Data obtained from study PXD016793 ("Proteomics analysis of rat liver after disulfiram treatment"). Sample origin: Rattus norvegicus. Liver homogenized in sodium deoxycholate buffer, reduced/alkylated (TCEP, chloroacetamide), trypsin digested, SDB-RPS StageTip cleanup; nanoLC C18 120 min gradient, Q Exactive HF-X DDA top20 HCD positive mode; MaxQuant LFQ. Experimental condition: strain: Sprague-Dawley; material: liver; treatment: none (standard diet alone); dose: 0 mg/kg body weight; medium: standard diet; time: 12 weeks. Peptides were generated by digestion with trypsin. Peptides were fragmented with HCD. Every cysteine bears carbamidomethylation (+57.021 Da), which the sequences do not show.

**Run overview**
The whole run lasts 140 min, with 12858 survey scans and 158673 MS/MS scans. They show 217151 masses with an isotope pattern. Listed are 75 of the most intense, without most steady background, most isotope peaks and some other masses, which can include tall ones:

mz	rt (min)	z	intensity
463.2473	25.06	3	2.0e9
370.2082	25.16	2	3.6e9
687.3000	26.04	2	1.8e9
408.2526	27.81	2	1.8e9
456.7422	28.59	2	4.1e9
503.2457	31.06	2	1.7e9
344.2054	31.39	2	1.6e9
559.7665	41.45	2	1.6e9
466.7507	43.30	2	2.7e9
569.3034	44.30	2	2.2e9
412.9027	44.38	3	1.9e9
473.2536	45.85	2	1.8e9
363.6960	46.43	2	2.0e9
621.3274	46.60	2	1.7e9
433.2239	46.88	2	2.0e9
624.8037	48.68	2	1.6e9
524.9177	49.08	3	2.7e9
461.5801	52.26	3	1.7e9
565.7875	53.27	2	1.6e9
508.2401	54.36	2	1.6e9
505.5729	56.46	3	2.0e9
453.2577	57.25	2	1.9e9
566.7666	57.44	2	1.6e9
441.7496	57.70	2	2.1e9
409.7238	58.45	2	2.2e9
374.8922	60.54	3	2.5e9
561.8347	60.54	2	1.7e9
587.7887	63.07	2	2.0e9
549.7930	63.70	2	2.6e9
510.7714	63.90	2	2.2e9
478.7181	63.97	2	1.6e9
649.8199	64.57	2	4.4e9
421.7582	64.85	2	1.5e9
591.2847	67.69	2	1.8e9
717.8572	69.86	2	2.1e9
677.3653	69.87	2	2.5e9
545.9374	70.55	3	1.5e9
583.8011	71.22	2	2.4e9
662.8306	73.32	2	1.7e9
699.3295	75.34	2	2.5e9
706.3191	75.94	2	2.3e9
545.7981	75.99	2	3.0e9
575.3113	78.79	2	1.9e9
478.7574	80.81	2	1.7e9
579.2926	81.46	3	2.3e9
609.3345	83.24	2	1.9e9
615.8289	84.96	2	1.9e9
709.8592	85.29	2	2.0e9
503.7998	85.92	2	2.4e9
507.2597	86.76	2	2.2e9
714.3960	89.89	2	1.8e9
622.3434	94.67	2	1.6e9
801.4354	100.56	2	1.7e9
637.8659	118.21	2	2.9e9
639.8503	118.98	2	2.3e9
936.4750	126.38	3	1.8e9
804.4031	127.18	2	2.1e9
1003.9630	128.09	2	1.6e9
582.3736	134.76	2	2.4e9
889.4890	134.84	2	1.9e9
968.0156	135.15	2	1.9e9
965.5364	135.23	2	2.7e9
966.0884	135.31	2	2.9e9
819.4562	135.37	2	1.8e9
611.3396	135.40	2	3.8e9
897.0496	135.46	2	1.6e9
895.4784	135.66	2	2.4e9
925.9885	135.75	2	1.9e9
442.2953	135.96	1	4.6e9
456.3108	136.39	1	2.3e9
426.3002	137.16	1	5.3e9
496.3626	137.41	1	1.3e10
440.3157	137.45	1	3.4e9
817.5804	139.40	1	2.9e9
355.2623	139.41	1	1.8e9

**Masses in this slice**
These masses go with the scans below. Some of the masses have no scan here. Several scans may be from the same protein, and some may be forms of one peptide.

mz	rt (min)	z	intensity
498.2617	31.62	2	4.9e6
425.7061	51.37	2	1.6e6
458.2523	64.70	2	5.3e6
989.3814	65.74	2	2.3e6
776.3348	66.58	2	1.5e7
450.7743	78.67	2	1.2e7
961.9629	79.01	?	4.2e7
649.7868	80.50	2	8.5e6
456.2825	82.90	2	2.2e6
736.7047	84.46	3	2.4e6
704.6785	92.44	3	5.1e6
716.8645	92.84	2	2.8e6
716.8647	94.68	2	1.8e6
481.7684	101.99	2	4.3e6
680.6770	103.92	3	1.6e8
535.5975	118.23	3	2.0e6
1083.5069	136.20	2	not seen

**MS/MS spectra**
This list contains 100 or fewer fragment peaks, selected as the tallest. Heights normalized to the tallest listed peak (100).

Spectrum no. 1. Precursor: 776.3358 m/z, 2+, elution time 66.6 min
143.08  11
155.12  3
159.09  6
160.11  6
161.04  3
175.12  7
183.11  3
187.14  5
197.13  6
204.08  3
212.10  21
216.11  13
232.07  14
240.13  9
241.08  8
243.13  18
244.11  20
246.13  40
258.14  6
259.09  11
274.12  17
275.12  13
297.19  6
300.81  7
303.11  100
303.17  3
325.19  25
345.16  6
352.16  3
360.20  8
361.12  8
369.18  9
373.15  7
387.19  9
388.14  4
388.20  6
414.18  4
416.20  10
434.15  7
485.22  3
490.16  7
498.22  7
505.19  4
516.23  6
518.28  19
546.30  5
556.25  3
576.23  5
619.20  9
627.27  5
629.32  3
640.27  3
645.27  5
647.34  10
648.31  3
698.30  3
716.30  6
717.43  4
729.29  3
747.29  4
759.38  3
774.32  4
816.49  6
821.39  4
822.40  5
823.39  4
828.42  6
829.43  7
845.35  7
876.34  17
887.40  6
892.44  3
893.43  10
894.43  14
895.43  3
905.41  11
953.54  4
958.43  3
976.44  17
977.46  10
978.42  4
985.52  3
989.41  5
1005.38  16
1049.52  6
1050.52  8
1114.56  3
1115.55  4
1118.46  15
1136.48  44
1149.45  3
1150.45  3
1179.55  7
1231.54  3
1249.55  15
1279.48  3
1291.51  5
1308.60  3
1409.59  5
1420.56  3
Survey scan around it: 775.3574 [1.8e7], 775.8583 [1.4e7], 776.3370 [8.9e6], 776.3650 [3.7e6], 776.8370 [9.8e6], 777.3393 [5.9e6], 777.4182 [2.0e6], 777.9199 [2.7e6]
Matched peaks: 518.28 (y4); 647.34 (y5 +E); 905.41 (y7 +EE); 976.44 (y8 +A); 1136.48 (y9 +C); 1249.55 (y10 +I); 1409.59 (y11 +C); 143.08 (b2 +AA); 303.11 (b3 +C); 416.20 (b4 +I); 576.23 (b5 +C); 1291.51 (b11); 1420.56 (b12 +E); 243.13 (y2-H2O); 629.32 (y5-H2O); 887.40 (y7-H2O); 958.43 (y8-H2O); 1118.46 (y9-H2O); 1231.54 (y10-H2O); 275.12 (a3); 388.20 (a4); 345.16 (ACI internal); 361.12 (CAE internal); 369.18 (EEK-H2O internal); 387.19 (EEK internal); 434.15 (CIC internal); 490.16 (CAEE internal); 505.19 (ACIC internal); 516.23 (EEEK internal)
Rank 1: AACICAEEEKEEL, very high
From: Similar to phospholipase A2, group XIIB, isoform CRA_c (Pla2g12b, A6K3U7)
Apparently also in the isolation window: GWEEGVAQM[Oxidation]SVGQR/2 at m/z 775.36, with 175.12 (y1); 303.17 (y2); 360.20 (y3); 373.15 (b3); 546.30 (y5); 821.39 (y7)

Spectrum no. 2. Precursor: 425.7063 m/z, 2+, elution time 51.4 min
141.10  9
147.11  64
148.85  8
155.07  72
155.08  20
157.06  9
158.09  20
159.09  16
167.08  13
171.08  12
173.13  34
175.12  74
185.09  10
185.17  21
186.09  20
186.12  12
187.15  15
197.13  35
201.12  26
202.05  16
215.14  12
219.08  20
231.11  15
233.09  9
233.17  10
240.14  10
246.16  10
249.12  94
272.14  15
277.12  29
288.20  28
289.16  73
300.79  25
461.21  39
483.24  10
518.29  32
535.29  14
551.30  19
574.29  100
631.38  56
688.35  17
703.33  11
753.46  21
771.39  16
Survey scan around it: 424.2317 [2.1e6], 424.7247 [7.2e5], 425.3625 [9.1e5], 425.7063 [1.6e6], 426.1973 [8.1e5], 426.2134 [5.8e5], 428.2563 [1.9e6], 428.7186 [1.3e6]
Matched peaks: 175.12 (y1 +R); 289.16 (y2 +N); 461.21 (y4 +GD); 574.29 (y5 +L); 703.33 (y6 +E); 277.12 (b2 +FE); 158.09 (y1-NH3); 272.14 (y2-NH3); 249.12 (a2)
Rank 1: FELGDNR, very high
From: Cyclin-dependent kinase 11B (Cdk11b, D4A3G2)

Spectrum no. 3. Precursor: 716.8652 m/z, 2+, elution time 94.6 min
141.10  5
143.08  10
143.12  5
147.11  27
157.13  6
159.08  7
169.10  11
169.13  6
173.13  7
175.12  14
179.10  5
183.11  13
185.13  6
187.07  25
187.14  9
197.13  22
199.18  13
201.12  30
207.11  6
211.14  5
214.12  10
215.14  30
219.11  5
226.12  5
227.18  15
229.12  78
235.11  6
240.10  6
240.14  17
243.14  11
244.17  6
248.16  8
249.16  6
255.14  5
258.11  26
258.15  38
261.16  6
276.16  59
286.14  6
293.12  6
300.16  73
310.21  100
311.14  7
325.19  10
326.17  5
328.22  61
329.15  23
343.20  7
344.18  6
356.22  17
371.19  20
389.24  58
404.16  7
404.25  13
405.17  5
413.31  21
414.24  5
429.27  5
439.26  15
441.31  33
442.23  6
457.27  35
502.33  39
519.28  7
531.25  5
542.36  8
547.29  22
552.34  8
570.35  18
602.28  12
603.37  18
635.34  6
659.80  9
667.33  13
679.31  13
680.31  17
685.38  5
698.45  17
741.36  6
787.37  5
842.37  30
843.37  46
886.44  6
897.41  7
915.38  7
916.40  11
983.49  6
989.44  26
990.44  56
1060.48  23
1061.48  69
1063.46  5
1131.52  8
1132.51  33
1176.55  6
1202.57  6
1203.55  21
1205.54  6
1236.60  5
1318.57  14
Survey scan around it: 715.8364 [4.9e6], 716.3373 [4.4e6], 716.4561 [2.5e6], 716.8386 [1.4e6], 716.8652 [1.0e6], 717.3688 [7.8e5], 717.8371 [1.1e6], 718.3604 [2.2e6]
Matched peaks: 147.11 (y1 +K); 248.16 (y2 +T); 547.29 (y5 +PAM); 1236.60 (y12); 667.33 (y13^2 +P); 197.13 (b2 +VP); 886.44 (b9); 983.49 (b10 +P); 169.13 (a2)
Rank 1: VPGSM[Oxidation]DLGIPAMTK, high
From: Similar to phospholipase A2, group XIIB, isoform CRA_c (Pla2g12b, A6K3U7)

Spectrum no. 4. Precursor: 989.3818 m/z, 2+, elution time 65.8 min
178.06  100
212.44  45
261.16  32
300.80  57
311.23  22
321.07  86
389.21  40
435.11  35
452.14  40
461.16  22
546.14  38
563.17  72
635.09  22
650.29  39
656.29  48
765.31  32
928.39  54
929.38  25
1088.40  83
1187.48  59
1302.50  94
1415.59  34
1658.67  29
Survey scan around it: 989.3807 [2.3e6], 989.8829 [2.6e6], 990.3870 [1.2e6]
Matched peaks: 261.16 (y2 +NK); 389.21 (y4 +GA); 650.29 (y6 +TC); 765.31 (y7 +D); 928.39 (y8 +Y); 1088.40 (y9 +C); 1187.48 (y10 +V); 1302.50 (y11 +D); 1415.59 (y12 +L); 321.07 (b2 +CC); 435.11 (b3 +N); 563.17 (b4 +Q); 546.14 (b4-NH3)
Rank 1: CCNQLDVCYDTCGANK, very high
From: Similar to phospholipase A2, group XIIB, isoform CRA_c (Pla2g12b, A6K3U7)

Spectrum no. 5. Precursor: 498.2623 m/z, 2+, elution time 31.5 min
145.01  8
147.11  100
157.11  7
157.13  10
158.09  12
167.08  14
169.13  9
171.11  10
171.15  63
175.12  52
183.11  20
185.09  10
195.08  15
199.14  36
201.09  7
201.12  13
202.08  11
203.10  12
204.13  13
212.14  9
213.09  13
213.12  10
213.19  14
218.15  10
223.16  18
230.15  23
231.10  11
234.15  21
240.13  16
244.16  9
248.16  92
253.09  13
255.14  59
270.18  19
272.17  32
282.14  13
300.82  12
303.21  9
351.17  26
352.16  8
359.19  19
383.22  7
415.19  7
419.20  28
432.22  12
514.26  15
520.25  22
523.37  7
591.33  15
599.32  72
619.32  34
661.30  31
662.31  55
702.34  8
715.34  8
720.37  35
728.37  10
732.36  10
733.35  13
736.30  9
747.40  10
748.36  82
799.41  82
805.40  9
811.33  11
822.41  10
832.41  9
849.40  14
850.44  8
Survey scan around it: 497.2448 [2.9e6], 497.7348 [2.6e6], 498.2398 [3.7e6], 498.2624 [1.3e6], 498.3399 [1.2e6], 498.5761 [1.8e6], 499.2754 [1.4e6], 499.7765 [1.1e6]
Matched peaks: 147.11 (y1 +K); 248.16 (y2 +T); 419.20 (b3 +RFD); 520.25 (b4 +T); 619.32 (b5 +V); 748.36 (b6 +E); 230.15 (y2-H2O); 359.19 (y3-H2O); 591.33 (a5); 720.37 (a6)
Rank 1: RFDTVETK, very high
From: Endoplasmic reticulum oxidoreductase 1 beta (Ero1b, A0A8I6A3H1)

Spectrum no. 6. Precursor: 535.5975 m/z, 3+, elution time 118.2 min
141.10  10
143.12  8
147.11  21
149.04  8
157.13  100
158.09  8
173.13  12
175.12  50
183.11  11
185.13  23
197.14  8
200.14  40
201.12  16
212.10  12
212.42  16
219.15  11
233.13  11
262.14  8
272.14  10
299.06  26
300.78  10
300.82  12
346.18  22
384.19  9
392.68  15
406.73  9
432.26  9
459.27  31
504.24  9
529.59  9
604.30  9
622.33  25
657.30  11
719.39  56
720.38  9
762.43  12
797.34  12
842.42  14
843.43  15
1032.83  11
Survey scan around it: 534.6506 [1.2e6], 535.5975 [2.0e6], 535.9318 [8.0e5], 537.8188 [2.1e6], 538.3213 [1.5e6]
Matched peaks: no assignments
Rank 1: unidentified

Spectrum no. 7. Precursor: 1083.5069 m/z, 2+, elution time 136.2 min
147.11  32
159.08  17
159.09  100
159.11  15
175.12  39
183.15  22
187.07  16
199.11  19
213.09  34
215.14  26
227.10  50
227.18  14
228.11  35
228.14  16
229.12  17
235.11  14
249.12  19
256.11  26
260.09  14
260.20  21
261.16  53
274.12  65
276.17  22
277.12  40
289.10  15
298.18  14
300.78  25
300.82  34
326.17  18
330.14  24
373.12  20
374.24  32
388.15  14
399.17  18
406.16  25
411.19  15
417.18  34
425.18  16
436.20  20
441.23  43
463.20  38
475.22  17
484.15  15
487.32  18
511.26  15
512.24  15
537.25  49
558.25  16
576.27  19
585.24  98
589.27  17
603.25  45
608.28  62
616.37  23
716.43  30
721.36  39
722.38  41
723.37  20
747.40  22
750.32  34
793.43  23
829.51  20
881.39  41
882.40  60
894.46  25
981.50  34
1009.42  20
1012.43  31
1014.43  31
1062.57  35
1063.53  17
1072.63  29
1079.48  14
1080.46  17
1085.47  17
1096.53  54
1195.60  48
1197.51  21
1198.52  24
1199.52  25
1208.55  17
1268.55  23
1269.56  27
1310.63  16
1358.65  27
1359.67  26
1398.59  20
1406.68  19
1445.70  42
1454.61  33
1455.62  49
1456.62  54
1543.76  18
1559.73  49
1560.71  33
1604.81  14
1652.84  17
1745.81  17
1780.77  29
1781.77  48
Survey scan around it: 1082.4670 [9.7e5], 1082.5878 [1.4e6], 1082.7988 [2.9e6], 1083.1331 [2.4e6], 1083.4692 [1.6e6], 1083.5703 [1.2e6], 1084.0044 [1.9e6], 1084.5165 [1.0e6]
Matched peaks: 147.11 (y1 +K); 261.16 (y3 +GG); 374.24 (y4 +L); 487.32 (y5 +L); 616.37 (y6 +E); 747.40 (y7 +M); 894.46 (y8 +F); 981.50 (y9 +S); 1096.53 (y10 +D); 1195.60 (y11 +V); 1358.65 (y12 +Y); 1445.70 (y13 +S); 1559.73 (y14 +N); 1745.81 (y16 +SV); 274.12 (b3-H2O); 589.27 (b6-H2O)
Rank 1: GSFESVNSYVDSFMELLGGK, very high
From: Similar to phospholipase A2, group XIIB, isoform CRA_c (Pla2g12b, A6K3U7)

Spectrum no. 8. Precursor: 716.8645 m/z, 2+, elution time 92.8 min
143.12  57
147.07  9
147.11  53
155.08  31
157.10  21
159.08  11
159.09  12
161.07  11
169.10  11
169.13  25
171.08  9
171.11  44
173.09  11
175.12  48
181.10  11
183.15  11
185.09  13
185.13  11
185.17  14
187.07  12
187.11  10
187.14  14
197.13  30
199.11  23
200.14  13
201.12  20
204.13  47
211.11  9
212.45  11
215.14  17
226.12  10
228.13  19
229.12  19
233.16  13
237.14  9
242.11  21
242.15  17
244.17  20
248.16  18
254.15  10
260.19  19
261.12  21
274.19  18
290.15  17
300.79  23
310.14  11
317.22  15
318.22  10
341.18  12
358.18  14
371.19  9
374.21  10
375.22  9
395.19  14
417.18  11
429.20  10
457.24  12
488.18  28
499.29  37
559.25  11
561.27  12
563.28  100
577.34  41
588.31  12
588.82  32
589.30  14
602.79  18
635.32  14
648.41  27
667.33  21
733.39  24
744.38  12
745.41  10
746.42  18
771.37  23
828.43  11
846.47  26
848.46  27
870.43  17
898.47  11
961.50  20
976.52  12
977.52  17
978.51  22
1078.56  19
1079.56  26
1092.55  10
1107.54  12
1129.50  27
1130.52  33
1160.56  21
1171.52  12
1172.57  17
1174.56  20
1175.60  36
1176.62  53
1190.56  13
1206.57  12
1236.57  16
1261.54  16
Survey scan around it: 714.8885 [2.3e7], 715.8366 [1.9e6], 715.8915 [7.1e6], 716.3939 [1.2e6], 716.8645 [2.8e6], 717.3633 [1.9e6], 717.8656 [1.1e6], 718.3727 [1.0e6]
The same precursor as scan 3, but 2 min earlier. A modification may sit on another residue here, which would move the fragments between the two sites. Recurring here: scan 3's b2, y1, y2 and y13^2.
Matched peaks: 147.11 (y1 +K); 248.16 (y2 +T); 395.19 (y3 +M[Oxidation]); 563.28 (y5 +PA); 733.39 (y7 +GI); 846.47 (y8 +L); 961.50 (y9 +D); 1092.55 (y10 +M); 667.33 (y13^2 +PGS); 197.13 (b2 +VP); 254.15 (b3 +G); 341.18 (b4 +S); 870.43 (b9); 499.29 (y5-CH4SO); 169.13 (a2)
Rank 1: VPGSMDLGIPAM[Oxidation]TK, very high
From: Similar to phospholipase A2, group XIIB, isoform CRA_c (Pla2g12b, A6K3U7)

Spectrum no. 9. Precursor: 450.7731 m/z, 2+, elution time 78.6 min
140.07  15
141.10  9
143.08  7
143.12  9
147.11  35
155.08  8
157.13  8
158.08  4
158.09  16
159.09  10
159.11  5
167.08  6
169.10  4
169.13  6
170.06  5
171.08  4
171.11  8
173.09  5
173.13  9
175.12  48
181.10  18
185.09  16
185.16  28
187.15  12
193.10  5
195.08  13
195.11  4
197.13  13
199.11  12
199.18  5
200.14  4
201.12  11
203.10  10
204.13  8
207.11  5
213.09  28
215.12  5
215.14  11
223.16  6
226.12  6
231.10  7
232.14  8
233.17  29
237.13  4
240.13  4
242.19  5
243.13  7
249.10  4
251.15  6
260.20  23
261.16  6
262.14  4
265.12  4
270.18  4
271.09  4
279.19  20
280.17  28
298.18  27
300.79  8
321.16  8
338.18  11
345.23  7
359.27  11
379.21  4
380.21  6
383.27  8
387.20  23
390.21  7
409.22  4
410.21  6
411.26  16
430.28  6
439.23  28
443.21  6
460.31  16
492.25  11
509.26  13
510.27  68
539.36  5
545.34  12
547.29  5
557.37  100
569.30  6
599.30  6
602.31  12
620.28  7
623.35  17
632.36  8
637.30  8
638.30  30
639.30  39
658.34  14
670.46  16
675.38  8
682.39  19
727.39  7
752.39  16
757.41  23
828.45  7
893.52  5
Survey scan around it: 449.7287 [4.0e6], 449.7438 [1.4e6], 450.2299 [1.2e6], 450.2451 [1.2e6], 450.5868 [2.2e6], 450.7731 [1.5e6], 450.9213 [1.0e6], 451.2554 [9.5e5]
Matched peaks: 147.11 (y1 +K); 260.20 (y2 +L); 359.27 (y3 +V); 460.31 (y4 +T); 557.37 (y5 +P); 279.19 (y5^2); 670.46 (y6 +L); 231.10 (b2 +ET); 242.19 (y2-H2O); 539.36 (y5-H2O); 270.18 (y5-H2O^2); 213.09 (b2-H2O); 203.10 (a2); 280.17 (PTV-H2O internal); 298.18 (PTV internal); 411.26 (LPTV internal)
Rank 1: ETLPTVLK, very high
From: Pyrethroid hydrolase Ces2a (Ces2a, Q8K3R0)

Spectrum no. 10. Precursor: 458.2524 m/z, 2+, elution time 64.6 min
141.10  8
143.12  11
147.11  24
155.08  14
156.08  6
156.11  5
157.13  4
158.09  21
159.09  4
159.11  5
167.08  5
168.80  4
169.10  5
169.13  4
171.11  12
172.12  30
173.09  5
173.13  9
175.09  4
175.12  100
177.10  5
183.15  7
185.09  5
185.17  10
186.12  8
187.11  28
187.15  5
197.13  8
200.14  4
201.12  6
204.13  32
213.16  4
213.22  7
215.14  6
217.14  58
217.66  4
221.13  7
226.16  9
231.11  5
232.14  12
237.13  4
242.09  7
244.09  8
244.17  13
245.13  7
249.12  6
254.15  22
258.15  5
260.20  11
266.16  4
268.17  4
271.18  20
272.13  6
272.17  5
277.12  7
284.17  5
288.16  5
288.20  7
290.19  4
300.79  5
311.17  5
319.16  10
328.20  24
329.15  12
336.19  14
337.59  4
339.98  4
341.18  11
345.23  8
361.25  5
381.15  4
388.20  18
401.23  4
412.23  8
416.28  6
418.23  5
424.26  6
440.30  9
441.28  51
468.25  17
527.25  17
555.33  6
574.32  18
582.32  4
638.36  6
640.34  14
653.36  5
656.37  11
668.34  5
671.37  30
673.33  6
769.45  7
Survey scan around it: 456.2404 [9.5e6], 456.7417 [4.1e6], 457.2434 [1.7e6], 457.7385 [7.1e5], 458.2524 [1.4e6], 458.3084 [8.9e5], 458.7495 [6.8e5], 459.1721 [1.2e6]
Matched peaks: 147.11 (y1 +K); 204.13 (y2 +G); 319.16 (y3 +D); 418.23 (y4 +V); 574.32 (y6 +GV); 671.37 (y7 +P); 336.19 (y7^2); 245.13 (b2 +MI); 186.12 (y2-H2O); 187.11 (y2-NH3); 653.36 (y7-H2O); 217.14 (a2); 254.15 (PGV internal); 268.17 (IPG internal); 272.13 (VDG internal); 468.25 (PGVVD internal)
Rank 1: MIPGVVDGK, very high
From: Pyrethroid hydrolase Ces2a (Ces2a, Q8K3R0)

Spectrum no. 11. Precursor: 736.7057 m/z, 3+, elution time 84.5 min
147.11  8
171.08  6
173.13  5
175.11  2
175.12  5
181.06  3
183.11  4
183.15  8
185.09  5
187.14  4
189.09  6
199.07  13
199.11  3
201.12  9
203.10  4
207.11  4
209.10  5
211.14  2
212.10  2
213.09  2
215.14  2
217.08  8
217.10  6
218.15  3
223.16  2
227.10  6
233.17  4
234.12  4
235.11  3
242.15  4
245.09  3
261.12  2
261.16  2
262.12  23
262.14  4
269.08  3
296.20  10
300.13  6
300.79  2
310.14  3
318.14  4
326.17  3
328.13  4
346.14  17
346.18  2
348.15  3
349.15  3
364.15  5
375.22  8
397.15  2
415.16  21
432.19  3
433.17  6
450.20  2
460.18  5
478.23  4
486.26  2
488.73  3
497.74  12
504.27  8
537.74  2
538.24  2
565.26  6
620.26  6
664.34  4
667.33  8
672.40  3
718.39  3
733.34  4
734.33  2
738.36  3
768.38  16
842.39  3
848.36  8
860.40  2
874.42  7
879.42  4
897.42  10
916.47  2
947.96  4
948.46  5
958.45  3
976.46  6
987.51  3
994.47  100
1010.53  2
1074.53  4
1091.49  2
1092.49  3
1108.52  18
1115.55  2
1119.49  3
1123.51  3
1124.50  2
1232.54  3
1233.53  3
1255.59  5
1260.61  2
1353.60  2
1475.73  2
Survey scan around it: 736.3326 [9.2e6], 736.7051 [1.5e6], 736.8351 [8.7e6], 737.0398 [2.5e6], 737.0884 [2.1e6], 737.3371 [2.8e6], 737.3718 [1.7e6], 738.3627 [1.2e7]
Matched peaks: 147.11 (y1 +K); 478.23 (y4 +PM[Oxidation]S); 565.26 (y5 +S); 664.34 (y6 +V); 987.51 (y9 +SHV); 1074.53 (y10 +S); 1260.61 (y12 +SV); 1475.73 (y15 +GGT); 738.36 (y15^2); 874.42 (y19^2); 947.96 (y20^2 +F); 201.12 (b2 +VT); 364.15 (y3-NH3); 1010.53 (y10-CH4SO); 183.11 (b2-H2O); 296.20 (b3-H2O); 173.13 (a2); 948.46 (y20^2 isotope)
Rank 1: VTIFGGSAGGTSVSSHVVSPM[Oxidation]SK, high
From: Pyrethroid hydrolase Ces2a (Ces2a, Q8K3R0)
Apparently also in the isolation window: ESFNPETYELDK/2 at m/z 736.33, with 217.08 (b2); 262.14 (y2); 375.22 (y3); 504.27 (y4); 667.33 (y5); 768.38 (y6); 897.42 (y7); 994.47 (y8); 1108.52 (y9); 1255.59 (y10)

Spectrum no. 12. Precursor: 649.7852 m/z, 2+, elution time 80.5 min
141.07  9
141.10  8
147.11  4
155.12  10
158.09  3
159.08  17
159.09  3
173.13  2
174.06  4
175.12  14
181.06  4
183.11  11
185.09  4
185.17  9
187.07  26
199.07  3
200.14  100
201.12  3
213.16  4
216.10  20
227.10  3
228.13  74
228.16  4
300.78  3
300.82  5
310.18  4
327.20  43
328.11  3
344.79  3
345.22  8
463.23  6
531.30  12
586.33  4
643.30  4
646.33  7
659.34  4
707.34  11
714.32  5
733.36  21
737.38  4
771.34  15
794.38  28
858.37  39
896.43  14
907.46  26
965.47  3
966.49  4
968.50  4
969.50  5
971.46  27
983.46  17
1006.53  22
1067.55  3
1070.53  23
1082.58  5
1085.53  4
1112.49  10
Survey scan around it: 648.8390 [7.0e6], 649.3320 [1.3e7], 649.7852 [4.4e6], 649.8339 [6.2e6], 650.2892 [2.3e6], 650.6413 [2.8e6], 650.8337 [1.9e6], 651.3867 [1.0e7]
Matched peaks: 175.12 (y1 +R); 345.22 (y3 +GL); 531.30 (y4 +W); 646.33 (y5 +D); 733.36 (y6 +S); 896.43 (y7 +Y); 983.46 (y8 +S); 1112.49 (y9 +E); 187.07 (b2 +GE); 158.09 (y1-NH3); 159.08 (a2); 159.09 (imm(W))
Rank 1: GEESYSDWGLR, very high
From: Similar to phospholipase A2, group XIIB, isoform CRA_c (Pla2g12b, A6K3U7)
Apparently also in the isolation window: NIVLSGGSTM[Oxidation]FR/2 at m/z 649.33, with 228.13 (b2); 327.20 (b3); 714.32 (y6); 771.34 (y7); 858.37 (y8); 971.46 (y9); 1070.53 (y10)

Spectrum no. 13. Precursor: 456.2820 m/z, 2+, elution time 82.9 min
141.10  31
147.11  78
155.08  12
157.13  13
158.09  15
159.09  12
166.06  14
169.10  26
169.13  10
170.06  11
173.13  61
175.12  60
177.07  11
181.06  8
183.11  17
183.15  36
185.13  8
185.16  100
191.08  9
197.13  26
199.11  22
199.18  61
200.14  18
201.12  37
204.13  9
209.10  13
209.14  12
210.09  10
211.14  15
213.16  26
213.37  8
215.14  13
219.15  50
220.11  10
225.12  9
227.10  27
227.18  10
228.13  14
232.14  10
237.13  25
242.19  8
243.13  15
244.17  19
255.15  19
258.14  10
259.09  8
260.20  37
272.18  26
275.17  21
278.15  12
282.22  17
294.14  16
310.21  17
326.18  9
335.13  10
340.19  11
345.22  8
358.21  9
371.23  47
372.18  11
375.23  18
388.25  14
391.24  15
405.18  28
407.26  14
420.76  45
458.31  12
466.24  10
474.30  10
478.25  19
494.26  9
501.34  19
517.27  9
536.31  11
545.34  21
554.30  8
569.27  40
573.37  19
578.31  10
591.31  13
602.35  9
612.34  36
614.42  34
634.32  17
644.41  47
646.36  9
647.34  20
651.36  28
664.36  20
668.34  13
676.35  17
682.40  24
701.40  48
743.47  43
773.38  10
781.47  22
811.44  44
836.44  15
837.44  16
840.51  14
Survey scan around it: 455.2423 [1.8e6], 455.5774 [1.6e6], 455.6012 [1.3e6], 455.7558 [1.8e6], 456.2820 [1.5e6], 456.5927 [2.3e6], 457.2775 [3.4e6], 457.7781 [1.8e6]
Matched peaks: 147.11 (y1 +K); 275.17 (y3 +GA); 388.25 (y4 +L); 501.34 (y5 +L); 614.42 (y6 +L); 743.47 (y7 +E); 840.51 (y8 +P); 420.76 (y8^2); 169.10 (b2 +AP); 201.12 (y2-NH3); 258.14 (y3-NH3); 371.23 (y4-NH3); 141.10 (a2)
Rank 1: APELLLGAK, very high
From: Cyclin-dependent kinase 11B (Cdk11b, D4A3G2)
Apparently also in the isolation window: VISLSGEHSIIGR/3 at m/z 456.59, with 175.12 (y1); 213.16 (b2); 232.14 (y2); 345.22 (y3); 458.31 (y4); 545.34 (y5); 682.40 (y6); 811.44 (y7)

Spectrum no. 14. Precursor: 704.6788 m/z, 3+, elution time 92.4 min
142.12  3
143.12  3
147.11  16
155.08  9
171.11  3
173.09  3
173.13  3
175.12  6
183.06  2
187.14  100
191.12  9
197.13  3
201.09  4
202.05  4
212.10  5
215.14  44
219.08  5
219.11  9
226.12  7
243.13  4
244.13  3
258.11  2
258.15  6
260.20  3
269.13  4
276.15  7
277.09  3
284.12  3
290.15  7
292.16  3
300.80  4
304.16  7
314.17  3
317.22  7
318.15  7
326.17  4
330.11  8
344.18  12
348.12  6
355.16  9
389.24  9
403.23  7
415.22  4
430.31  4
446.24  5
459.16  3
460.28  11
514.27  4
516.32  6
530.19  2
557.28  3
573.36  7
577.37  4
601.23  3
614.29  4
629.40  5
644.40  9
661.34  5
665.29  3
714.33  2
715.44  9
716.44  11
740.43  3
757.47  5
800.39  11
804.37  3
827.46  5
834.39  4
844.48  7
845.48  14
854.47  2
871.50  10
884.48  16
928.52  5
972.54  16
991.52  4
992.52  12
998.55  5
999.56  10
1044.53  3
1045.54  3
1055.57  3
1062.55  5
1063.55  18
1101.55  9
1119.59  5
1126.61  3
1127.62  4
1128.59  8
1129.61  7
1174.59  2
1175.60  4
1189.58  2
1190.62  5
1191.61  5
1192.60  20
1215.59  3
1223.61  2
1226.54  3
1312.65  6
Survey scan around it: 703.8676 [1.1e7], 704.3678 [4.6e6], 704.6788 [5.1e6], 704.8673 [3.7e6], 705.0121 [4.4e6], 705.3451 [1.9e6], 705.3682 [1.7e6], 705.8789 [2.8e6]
Matched peaks: 147.11 (y1 +K); 260.20 (y2 +I); 317.22 (y3 +G); 430.31 (y4 +L); 577.37 (y5 +F); 740.43 (y6 +Y); 827.46 (y7 +S); 884.48 (y8 +G); 1044.53 (y9 +C); 1101.55 (y10 +G); 1215.59 (y11 +N); 1312.65 (y12 +P); 155.08 (b2 +PG); 318.15 (b3 +Y); 446.24 (b4 +K); 800.39 (b7 +PQE); 290.15 (a3); 1045.54 (y9 isotope)
Rank 1: PGYKPQEPNGCGSYFLGIK, very high
From: Similar to phospholipase A2, group XIIB, isoform CRA_c (Pla2g12b, A6K3U7)

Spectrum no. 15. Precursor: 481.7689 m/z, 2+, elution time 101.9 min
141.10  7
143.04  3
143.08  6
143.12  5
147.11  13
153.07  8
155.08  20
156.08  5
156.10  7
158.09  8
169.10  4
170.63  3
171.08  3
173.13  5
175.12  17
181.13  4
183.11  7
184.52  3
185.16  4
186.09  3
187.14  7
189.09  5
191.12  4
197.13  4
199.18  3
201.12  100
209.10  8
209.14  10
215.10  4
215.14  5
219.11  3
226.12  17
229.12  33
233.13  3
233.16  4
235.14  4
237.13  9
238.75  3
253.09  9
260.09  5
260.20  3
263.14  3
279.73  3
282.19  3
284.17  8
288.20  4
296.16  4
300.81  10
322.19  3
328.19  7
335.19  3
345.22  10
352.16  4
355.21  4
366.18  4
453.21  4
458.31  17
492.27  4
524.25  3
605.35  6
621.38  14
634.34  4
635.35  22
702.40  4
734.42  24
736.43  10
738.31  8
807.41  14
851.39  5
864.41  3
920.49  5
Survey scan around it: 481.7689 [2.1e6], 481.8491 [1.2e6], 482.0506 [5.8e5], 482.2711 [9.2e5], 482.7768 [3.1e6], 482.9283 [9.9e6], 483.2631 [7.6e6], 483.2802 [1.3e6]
Matched peaks: no assignments
Rank 1: unassigned

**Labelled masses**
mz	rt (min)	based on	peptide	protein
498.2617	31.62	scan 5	RFDTVETK	Ero1b
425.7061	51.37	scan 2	FELGDNR	Cdk11b
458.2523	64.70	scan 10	MIPGVVDGK	Ces2a
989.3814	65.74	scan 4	CCNQLDVCYDTCGANK	Pla2g12b
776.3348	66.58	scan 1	AACICAEEEKEEL	Pla2g12b
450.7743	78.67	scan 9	ETLPTVLK	Ces2a
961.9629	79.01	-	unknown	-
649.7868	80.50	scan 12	GEESYSDWGLR	Pla2g12b
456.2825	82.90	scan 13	APELLLGAK	Cdk11b
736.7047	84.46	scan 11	VTIFGGSAGGTSVSSHVVSPM[Oxidation]SK	Ces2a
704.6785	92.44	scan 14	PGYKPQEPNGCGSYFLGIK	Pla2g12b
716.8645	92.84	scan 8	VPGSMDLGIPAM[Oxidation]TK	Pla2g12b
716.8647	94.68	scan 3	VPGSM[Oxidation]DLGIPAMTK	Pla2g12b
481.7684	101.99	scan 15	unknown	-
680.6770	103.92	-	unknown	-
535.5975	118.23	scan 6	unknown	-
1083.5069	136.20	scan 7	GSFESVNSYVDSFMELLGGK	Pla2g12b

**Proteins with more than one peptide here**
- Scans 1, 3, 4, 7, 8, 12 and 14: 6 peptides of Similar to phospholipase A2, group XIIB, isoform CRA_c (Pla2g12b, A6K3U7). These scans cover residues 27-37, 41-60, 78-126 and 208-220 of its 220 residues.
- Scans 2 and 13: 2 peptides of Cyclin-dependent kinase 11B (Cdk11b, D4A3G2). These scans cover residues 243-249 and 594-602 of its 784 residues.
- Scans 9, 10 and 11: 3 peptides of Pyrethroid hydrolase Ces2a (Ces2a, Q8K3R0). These scans cover residues 221-243, 308-316 and 365-372 of its 558 residues.